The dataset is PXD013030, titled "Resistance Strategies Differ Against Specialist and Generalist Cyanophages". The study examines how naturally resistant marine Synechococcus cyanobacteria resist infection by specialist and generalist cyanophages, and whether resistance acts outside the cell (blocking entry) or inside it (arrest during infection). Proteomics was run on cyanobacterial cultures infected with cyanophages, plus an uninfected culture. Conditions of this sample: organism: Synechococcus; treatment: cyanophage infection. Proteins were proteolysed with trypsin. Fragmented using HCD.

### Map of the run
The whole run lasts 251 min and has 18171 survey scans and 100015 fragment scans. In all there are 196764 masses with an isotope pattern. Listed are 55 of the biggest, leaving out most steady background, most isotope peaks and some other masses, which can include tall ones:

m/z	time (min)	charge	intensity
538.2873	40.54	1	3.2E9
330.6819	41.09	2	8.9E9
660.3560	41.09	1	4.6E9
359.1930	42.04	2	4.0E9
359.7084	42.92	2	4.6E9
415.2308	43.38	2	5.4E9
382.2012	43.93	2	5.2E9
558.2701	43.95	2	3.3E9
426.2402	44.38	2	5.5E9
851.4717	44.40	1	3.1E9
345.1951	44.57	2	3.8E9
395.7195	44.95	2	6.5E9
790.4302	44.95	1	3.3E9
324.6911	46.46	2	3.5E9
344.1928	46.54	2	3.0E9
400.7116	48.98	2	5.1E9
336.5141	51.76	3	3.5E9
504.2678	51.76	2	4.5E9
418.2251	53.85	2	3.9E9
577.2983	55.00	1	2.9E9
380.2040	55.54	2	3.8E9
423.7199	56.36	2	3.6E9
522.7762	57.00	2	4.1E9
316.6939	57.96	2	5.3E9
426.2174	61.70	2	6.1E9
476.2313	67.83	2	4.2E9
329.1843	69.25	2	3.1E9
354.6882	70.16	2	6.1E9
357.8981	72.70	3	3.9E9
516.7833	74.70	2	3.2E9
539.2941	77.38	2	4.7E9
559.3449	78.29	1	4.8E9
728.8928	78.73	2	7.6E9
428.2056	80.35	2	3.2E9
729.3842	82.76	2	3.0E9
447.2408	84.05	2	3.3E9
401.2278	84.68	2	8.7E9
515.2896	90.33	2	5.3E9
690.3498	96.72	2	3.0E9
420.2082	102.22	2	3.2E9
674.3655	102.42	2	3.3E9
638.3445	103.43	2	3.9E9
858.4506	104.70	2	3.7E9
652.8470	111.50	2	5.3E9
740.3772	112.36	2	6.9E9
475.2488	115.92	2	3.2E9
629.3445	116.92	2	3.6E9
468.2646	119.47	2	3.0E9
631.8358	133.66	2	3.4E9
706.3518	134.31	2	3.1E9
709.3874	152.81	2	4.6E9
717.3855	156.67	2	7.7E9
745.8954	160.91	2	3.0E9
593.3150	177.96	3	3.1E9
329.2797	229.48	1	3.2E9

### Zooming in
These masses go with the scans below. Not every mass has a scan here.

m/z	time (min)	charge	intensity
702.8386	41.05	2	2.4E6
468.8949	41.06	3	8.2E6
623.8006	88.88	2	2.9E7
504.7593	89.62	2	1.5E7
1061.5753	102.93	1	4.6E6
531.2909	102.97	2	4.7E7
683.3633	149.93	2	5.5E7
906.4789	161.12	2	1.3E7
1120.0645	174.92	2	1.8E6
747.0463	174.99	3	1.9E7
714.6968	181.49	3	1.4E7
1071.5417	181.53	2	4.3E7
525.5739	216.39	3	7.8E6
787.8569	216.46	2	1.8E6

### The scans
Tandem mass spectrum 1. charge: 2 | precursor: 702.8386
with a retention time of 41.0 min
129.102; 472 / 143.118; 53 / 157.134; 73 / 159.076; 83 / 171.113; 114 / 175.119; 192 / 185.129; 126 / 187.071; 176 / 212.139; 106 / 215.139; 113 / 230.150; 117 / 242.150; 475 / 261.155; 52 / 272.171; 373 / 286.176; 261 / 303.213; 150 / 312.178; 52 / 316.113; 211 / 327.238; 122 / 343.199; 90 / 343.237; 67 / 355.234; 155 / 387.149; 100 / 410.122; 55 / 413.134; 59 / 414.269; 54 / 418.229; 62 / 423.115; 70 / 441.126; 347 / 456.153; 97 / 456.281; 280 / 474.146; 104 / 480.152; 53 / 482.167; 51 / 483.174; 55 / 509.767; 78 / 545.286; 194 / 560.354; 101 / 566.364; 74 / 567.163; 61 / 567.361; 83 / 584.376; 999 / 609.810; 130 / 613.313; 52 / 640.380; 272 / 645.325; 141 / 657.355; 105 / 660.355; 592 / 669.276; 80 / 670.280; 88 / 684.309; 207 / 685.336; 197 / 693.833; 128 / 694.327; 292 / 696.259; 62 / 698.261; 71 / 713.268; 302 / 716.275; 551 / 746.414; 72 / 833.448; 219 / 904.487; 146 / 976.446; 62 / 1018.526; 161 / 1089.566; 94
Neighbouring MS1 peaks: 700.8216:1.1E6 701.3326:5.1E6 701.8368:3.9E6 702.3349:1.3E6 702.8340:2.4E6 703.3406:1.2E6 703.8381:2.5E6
Putative peptide: DAEANASADKEKR
Confidence: 0.99
Lower-ranked matches: n/a
Explained peaks:
175.119 y1 +R
303.213 y2 +K
560.354 y4 +KE
746.414 y6 +AD
833.448 y7 +S
904.487 y8 +A
1018.526 y9 +N
509.767 y9(2+)
1089.566 y10 +A
545.286 y10(2+)
609.810 y11(2+) +E
645.325 y12(2+) +A
187.071 b2 +DA
316.113 b3 +E
387.149 b4 +A
713.268 b8-17
159.076 a2
693.833 precursor-18(2+)
694.327 precursor-17(2+)

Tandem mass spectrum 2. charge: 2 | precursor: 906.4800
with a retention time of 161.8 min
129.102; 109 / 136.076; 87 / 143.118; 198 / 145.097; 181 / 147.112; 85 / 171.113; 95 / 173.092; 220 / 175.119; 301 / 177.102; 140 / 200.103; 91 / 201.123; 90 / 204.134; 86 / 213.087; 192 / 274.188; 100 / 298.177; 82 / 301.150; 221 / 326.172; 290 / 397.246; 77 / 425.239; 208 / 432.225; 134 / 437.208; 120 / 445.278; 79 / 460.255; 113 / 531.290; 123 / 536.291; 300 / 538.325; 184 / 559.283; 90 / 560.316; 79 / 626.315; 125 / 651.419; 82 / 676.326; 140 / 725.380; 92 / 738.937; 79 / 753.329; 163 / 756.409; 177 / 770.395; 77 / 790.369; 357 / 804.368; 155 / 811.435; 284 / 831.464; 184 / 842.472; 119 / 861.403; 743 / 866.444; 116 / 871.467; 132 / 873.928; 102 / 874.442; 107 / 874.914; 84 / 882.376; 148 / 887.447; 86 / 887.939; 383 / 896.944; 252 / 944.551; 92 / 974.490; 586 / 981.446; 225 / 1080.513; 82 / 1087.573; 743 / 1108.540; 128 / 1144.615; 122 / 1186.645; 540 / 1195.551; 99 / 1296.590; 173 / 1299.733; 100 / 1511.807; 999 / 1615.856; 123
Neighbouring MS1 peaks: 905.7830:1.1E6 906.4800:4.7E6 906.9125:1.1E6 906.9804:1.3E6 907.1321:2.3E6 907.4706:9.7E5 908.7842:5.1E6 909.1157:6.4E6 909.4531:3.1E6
Putative peptide: TAQPDIVLLANSEGEVR
Confidence: 0.99
Lower-ranked matches: n/a
Explained peaks:
175.119 y1 +R
274.188 y2 +V
460.255 y4 +GE
676.326 y6 +SE
790.369 y7 +N
861.403 y8 +A
974.490 y9 +L
1087.573 y10 +L
1186.645 y11 +V
1299.733 y12 +I
1511.807 y14 +PD
756.409 y14(2+)
173.092 b2 +TA
301.150 b3 +Q
626.315 b6 +PDI
725.380 b7 +V
811.435 y15-18(2+)
145.097 a2
200.103 int AQ
213.087 int PD
326.172 int PDI
425.239 int PDIV
538.325 int PDIVL

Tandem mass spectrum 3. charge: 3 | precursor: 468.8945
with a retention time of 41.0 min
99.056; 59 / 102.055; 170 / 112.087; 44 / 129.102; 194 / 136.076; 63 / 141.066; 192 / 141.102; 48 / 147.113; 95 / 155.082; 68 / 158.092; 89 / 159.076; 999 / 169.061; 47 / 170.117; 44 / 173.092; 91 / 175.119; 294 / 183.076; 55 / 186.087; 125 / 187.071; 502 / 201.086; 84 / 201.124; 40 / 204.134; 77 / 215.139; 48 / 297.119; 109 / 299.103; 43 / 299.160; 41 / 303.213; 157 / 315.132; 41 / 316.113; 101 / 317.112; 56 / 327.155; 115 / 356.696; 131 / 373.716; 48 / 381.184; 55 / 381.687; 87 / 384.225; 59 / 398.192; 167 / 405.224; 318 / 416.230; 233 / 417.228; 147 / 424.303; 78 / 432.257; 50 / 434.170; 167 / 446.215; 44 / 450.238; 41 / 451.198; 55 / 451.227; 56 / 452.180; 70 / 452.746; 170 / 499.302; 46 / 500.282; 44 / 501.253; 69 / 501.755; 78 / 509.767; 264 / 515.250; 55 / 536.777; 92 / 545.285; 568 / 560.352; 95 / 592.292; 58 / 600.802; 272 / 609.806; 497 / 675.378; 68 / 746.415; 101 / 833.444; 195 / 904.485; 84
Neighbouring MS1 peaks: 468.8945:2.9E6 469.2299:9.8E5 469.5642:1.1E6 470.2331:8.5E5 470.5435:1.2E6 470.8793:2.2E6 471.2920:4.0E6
Same neutral mass as scan 1, at another charge and at about the same time. The peaks in common include that scan's y2, y4, y6, y7, y8, y9(2+), y10(2+) and y11(2+).
Putative peptide: DAEANASADKEKR
Confidence: 0.99
Lower-ranked matches: n/a
Explained peaks:
175.119 y1 +R
303.213 y2 +K
432.257 y3 +E
560.352 y4 +K
675.378 y5 +D
746.415 y6 +A
833.444 y7 +S
417.228 y7(2+)
904.485 y8 +A
452.746 y8(2+)
509.767 y9(2+) +N
545.285 y10(2+) +A
609.806 y11(2+) +E
187.071 b2 +DA
316.113 b3 +E
158.092 y1-17
501.253 y9-17(2+)
536.777 y10-17(2+)
600.802 y11-18(2+)
169.061 b2-18
159.076 a2
173.092 int AE-28
183.076 int AE-18
186.087 int AN
201.086 int AE
297.119 int EAN-18
315.132 int EAN
102.055 Imm-E
112.087 Imm-R-17
501.755 y9-17(2+) M+1

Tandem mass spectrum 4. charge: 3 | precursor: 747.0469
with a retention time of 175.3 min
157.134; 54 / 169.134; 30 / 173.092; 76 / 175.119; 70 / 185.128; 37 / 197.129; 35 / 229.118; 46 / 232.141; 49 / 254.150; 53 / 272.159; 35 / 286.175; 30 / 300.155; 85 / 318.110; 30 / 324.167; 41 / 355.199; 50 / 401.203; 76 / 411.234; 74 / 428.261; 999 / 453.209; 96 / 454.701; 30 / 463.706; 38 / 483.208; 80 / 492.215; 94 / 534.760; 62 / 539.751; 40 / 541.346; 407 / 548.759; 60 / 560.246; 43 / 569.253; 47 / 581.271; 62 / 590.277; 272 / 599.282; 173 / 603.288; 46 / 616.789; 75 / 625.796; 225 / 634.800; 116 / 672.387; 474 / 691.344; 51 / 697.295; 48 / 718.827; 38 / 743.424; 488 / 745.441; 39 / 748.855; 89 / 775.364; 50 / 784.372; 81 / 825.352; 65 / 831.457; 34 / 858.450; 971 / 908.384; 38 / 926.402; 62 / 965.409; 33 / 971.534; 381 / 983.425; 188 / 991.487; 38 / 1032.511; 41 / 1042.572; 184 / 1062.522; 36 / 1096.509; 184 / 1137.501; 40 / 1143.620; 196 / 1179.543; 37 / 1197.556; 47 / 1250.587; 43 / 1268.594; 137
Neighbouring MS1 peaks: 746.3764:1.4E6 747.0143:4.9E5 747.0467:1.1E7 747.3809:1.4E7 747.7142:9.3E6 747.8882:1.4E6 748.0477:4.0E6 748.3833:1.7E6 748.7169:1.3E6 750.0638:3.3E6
Putative peptide: SVHEPM(ox)QTGITAIDAMIPVGR
Confidence: 0.99
Lower-ranked matches: n/a
Explained peaks:
175.119 y1 +R
232.141 y2 +G
428.261 y4 +PV
541.346 y5 +I
672.387 y6 +M
743.424 y7 +A
858.450 y8 +D
971.534 y9 +I
1042.572 y10 +A
1143.620 y11 +T
324.167 b3 +SVH
453.209 b4 +E
697.295 b6 +PM(ox)
825.352 b7 +Q
926.402 b8 +T
463.706 b8(2+)
983.425 b9 +G
492.215 b9(2+)
1096.509 b10 +I
548.759 b10(2+)
1197.556 b11 +T
599.282 b11(2+)
1268.594 b12 +A
634.800 b12(2+)
691.344 b13(2+) +I
748.855 b14(2+) +D
784.372 b15(2+) +A
411.234 y4-17
908.384 b8-18
454.701 b8-18(2+)
965.409 b9-18
483.208 b9-18(2+)
1032.511 b10-64
539.751 b10-18(2+)
1179.543 b11-18
590.277 b11-18(2+)
1250.587 b12-18
625.796 b12-18(2+)
775.364 b15-18(2+)
157.134 int AI-28
169.134 int PV-28
173.092 int TA
185.128 int AI
197.129 int PV
229.118 int ID
254.150 int PVG
272.159 int TGI
286.175 int ITA
300.155 int AID
318.110 int DAM
401.203 int TAID

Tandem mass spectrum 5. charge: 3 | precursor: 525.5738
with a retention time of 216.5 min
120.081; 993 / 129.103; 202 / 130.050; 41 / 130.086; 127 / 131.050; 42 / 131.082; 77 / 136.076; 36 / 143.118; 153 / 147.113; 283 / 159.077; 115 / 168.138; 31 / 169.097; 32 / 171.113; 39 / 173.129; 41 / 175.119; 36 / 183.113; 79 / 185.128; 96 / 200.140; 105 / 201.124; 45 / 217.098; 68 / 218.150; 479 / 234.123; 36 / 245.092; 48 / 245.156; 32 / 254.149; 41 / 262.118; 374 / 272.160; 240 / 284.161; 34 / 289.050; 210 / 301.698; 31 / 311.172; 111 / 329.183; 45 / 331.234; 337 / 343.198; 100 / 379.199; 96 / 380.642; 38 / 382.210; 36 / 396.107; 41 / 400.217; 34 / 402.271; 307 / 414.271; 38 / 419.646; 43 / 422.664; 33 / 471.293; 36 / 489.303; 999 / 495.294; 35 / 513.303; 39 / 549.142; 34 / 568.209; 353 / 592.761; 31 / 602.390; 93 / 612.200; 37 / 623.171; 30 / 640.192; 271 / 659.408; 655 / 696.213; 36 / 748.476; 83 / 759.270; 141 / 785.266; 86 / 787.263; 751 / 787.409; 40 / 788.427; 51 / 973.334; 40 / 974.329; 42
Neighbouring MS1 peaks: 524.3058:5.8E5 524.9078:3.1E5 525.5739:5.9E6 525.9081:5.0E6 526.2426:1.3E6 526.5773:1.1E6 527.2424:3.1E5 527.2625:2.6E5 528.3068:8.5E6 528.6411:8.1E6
Putative peptide: FNIPDFEGLSALAK + an iron(III) ion in place of three protons (+52.911 Da) (site open)
Confidence: 0.90
Lower-ranked matches: n/a
Explained peaks:
147.113 y1 +K
218.150 y2 +A
331.234 y3 +L
402.271 y4 +A
489.303 y5 +S
245.156 y5(2+)
602.390 y6 +L
301.698 y6(2+)
659.408 y7 +G
262.118 b2 +FN
640.192 b5 +IPD(fe)
787.263 b6 +F
973.334 b8 +EG
129.103 y1-18
130.086 y1-17
200.140 y2-18
201.124 y2-17
471.293 y5-18
245.092 b2-17
623.171 b5-17
234.123 a2
612.200 a5
759.270 a6
131.082 int SA-28
143.118 int GL-28
159.077 int SA
171.113 int GL
185.128 int AL
254.149 int LSA-18
272.160 int LSA
329.183 int GLSA
343.198 int SALA
120.081 Imm-F
974.329 b8 M+1

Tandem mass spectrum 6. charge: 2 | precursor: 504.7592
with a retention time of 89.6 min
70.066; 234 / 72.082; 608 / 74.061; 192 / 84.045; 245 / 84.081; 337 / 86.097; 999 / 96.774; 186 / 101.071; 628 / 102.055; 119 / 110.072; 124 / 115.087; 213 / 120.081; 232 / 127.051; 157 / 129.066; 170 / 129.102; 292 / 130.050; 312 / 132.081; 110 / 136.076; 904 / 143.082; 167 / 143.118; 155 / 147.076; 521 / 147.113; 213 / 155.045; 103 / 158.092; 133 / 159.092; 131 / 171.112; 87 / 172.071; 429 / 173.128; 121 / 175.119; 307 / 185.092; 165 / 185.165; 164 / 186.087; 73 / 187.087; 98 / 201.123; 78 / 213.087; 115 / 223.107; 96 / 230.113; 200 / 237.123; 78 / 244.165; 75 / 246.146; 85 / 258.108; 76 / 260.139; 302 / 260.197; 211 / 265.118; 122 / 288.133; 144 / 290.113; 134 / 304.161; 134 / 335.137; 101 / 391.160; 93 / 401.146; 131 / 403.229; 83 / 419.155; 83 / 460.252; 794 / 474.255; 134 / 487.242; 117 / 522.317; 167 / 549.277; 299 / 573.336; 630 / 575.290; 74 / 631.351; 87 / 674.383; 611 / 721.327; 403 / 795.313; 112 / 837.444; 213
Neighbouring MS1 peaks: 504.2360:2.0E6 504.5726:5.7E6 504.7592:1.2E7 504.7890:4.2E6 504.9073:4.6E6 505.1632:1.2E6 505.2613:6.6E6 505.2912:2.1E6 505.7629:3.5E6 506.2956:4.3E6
Putative peptide: GNYTLGVRE
Confidence: 0.99
Lower-ranked matches: n/a
Explained peaks:
304.161 y2 +RE
403.229 y3 +V
460.252 y4 +G
573.336 y5 +L
674.383 y6 +T
837.444 y7 +Y
172.071 b2 +GN
335.137 b3 +Y
130.050 y1-18
155.045 b2-17
419.155 b4-17
143.118 int LG-28
171.112 int LG
237.123 int YT-28
265.118 int YT
72.082 Imm-V
74.061 Imm-T
84.045 Imm-E-18
86.097 Imm-L/I
102.055 Imm-E
136.076 Imm-Y

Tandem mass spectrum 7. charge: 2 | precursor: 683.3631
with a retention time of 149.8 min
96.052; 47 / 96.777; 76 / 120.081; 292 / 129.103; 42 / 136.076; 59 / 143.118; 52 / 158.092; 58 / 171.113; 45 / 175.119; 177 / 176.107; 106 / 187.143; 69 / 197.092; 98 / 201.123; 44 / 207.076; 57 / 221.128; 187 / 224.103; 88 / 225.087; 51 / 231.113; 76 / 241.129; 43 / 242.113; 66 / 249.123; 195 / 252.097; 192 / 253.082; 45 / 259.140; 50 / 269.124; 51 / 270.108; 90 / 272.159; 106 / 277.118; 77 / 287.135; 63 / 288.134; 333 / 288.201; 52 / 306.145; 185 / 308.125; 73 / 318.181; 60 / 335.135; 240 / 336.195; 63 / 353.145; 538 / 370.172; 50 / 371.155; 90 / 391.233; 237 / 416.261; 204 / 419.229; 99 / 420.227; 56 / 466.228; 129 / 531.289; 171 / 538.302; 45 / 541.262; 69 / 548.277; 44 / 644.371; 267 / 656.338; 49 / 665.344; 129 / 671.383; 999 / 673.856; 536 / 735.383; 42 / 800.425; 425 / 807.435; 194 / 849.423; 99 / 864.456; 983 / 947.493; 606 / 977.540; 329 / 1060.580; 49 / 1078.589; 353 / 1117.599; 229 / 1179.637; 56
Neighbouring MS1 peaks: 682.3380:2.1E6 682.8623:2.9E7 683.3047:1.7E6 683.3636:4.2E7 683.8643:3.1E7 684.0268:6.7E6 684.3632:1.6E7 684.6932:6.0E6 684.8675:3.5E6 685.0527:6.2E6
Putative peptide: FTGLFEPTAGAVR
Confidence: 0.99
Lower-ranked matches: n/a
Explained peaks:
175.119 y1 +R
671.383 y7
336.195 y7(2+)
800.425 y8 +E
947.493 y9 +F
1060.580 y10 +L
1117.599 y11 +G
249.123 b2 +FT
306.145 b3 +G
419.229 b4 +L
158.092 y1-17
231.113 b2-18
288.134 b3-18
221.128 a2
391.233 a4
272.159 int TGL
318.181 int GLF
120.081 Imm-F

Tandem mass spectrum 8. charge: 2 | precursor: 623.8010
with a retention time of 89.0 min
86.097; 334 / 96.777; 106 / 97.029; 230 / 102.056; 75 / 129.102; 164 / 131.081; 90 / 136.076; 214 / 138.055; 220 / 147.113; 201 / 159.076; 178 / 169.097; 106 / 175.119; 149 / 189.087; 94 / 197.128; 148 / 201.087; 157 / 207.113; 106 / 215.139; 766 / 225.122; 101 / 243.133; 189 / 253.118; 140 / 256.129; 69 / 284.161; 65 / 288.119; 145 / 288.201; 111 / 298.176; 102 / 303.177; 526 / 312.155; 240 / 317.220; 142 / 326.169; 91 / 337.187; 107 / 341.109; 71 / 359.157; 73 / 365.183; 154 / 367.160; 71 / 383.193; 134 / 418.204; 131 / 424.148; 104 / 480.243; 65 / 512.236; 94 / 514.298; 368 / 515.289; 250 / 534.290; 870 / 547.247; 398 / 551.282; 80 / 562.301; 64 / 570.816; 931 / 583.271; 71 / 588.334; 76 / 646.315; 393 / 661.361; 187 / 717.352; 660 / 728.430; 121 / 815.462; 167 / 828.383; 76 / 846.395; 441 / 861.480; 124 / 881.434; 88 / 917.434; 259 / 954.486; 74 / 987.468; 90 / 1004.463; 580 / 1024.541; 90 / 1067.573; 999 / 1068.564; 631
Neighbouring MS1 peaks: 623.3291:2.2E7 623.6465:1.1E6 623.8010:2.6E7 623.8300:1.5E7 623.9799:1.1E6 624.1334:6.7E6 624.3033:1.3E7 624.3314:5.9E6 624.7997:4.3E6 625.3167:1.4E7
Putative peptide: ELSAEAVEDQR
Confidence: 0.99
Lower-ranked matches: n/a
Explained peaks:
175.119 y1 +R
303.177 y2 +Q
418.204 y3 +D
547.247 y4 +E
646.315 y5 +V
717.352 y6 +A
846.395 y7 +E
917.434 y8 +A
1004.463 y9 +S
243.133 b2 +EL
828.383 y7-18
225.122 b2-18
312.155 b3-18
383.193 b4-18
512.236 b5-18
583.271 b6-18
102.056 a1
215.139 a2
288.119 int SAE
359.157 int SAEA
86.097 Imm-L/I

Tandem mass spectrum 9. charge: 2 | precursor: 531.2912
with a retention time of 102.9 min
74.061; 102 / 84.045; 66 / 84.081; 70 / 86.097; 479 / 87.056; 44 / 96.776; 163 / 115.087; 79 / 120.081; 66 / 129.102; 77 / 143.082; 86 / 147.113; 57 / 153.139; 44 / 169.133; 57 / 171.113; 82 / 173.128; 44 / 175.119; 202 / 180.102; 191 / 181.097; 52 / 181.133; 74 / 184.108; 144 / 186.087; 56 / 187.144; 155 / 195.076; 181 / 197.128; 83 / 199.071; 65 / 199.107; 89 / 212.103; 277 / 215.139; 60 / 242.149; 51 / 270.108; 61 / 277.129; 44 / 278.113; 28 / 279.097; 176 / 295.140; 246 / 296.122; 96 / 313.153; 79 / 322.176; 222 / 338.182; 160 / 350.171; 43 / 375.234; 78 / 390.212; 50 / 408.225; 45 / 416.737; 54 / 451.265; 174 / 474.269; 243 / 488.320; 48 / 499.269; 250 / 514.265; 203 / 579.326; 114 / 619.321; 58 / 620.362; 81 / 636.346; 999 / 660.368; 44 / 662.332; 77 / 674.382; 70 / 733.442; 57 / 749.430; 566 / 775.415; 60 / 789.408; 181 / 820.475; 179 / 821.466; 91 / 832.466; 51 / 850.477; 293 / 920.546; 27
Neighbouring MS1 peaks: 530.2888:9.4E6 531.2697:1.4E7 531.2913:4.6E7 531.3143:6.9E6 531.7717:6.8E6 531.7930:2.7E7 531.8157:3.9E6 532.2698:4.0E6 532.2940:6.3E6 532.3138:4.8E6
Putative peptide: NPTIGQIYR
Confidence: 0.99
Lower-ranked matches: n/a
Explained peaks:
175.119 y1 +R
338.182 y2 +Y
451.265 y3 +I
579.326 y4 +Q
636.346 y5 +G
749.430 y6 +I
850.477 y7 +T
474.269 y8(2+) +P
212.103 b2 +NP
313.153 b3 +T
619.321 y5-17
832.466 y7-18
416.737 y7-18(2+)
195.076 b2-17
295.140 b3-18
296.122 b3-17
408.225 b4-18
87.056 a1
184.108 a2
171.113 int IG
181.097 int PT-18
186.087 int GQ
187.144 int TI-28
197.128 int TI-18
199.107 int PT
215.139 int TI
242.149 int QI
74.061 Imm-T
84.045 Imm-Q-17
86.097 Imm-L/I

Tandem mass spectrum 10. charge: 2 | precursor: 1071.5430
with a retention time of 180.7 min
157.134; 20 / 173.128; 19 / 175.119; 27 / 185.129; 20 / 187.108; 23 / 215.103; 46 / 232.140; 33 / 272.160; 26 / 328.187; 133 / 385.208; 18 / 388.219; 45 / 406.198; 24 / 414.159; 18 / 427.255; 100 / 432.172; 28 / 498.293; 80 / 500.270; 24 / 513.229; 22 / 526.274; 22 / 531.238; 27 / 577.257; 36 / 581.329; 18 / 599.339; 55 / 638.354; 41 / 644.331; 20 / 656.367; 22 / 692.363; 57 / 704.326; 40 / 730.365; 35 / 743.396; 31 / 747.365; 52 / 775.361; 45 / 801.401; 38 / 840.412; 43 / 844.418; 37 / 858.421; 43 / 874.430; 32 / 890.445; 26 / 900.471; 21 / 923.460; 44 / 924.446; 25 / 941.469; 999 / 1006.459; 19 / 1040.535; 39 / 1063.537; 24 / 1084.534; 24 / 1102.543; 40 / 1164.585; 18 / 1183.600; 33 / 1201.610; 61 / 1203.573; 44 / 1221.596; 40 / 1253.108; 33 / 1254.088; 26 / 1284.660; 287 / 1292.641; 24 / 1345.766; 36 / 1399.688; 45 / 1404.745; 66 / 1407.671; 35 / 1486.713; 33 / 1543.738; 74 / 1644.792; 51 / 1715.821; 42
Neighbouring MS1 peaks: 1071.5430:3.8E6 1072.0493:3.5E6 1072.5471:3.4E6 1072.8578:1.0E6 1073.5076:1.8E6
Putative peptide: DVIVATGSDPFVPPGIETDGR
Confidence: 0.99
Lower-ranked matches: n/a
Explained peaks:
175.119 y1 +R
232.140 y2 +G
577.257 y5 +ETD
747.365 y7 +GI
844.418 y8 +P
941.469 y9 +P
1040.535 y10 +V
1284.660 y12 +PF
1399.688 y13 +D
1486.713 y14 +S
1543.738 y15 +G
1644.792 y16 +T
1715.821 y17 +A
215.103 b2 +DV
328.187 b3 +I
427.255 b4 +V
498.293 b5 +A
599.339 b6 +T
656.367 b7 +G
743.396 b8 +S
858.421 b9 +D
1102.543 b11 +PF
1201.610 b12 +V
923.460 y9-18
924.446 y9-17
581.329 b6-18
638.354 b7-18
840.412 b9-18
1084.534 b11-18
1183.600 b12-18
187.108 a2
272.160 int VAT

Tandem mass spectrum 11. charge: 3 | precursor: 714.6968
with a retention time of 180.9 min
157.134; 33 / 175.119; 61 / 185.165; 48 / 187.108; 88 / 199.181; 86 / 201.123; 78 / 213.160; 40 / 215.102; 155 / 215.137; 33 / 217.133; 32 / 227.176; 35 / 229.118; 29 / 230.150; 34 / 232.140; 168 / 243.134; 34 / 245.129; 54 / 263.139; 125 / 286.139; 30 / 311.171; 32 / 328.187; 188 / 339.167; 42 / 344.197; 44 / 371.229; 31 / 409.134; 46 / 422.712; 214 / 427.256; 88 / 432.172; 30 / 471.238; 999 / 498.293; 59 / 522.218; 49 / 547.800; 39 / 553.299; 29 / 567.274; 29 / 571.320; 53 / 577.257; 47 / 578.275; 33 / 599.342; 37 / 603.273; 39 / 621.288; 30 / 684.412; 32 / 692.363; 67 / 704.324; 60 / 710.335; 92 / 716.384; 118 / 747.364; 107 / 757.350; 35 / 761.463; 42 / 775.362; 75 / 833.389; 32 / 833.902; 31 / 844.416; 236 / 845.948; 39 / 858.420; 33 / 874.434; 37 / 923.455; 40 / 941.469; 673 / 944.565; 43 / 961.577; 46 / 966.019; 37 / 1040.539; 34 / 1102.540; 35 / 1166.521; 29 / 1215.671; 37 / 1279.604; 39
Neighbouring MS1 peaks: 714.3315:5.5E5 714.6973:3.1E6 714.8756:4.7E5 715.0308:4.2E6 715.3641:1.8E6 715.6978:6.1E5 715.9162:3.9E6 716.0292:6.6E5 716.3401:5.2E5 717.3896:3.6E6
The same neutral mass as scan 10, at another charge and at about the same time. Recurring here: scan 10's b11, y1, y2, y5, y7, y8, y9 and y10.
Putative peptide: DVIVATGSDPFVPPGIETDGR
Confidence: 0.99
Lower-ranked matches: n/a
Explained peaks:
175.119 y1 +R
232.140 y2 +G
577.257 y5 +ETD
747.364 y7 +GI
844.416 y8 +P
422.712 y8(2+)
941.469 y9 +P
471.238 y9(2+)
1040.539 y10 +V
215.102 b2 +DV
328.187 b3 +I
427.256 b4 +V
498.293 b5 +A
599.342 b6 +T
858.420 b9 +GSD
1102.540 b11 +PF
923.455 y9-18
187.108 a2
185.165 int VI-28
213.160 int VI
217.133 int PF-28
243.134 int IE
245.129 int PF
344.197 int PFV

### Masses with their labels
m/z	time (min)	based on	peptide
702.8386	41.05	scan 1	DAEANASADKEKR
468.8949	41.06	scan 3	DAEANASADKEKR
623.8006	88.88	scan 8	ELSAEAVEDQR
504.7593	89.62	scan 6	GNYTLGVRE
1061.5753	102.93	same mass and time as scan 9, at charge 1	NPTIGQIYR
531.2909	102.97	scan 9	NPTIGQIYR
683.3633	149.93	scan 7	FTGLFEPTAGAVR
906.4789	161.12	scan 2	TAQPDIVLLANSEGEVR
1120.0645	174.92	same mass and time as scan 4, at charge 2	SVHEPM(ox)QTGITAIDAMIPVGR
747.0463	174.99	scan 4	SVHEPM(ox)QTGITAIDAMIPVGR
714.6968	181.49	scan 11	DVIVATGSDPFVPPGIETDGR
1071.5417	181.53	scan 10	DVIVATGSDPFVPPGIETDGR
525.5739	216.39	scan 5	FNIPDFEGLSALAK, carrying an iron(III) ion in place of three protons (+52.911 Da) at an undetermined site
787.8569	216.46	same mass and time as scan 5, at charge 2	FNIPDFEGLSALAK plus an iron(III) ion in place of three protons (+52.911 Da), site not determined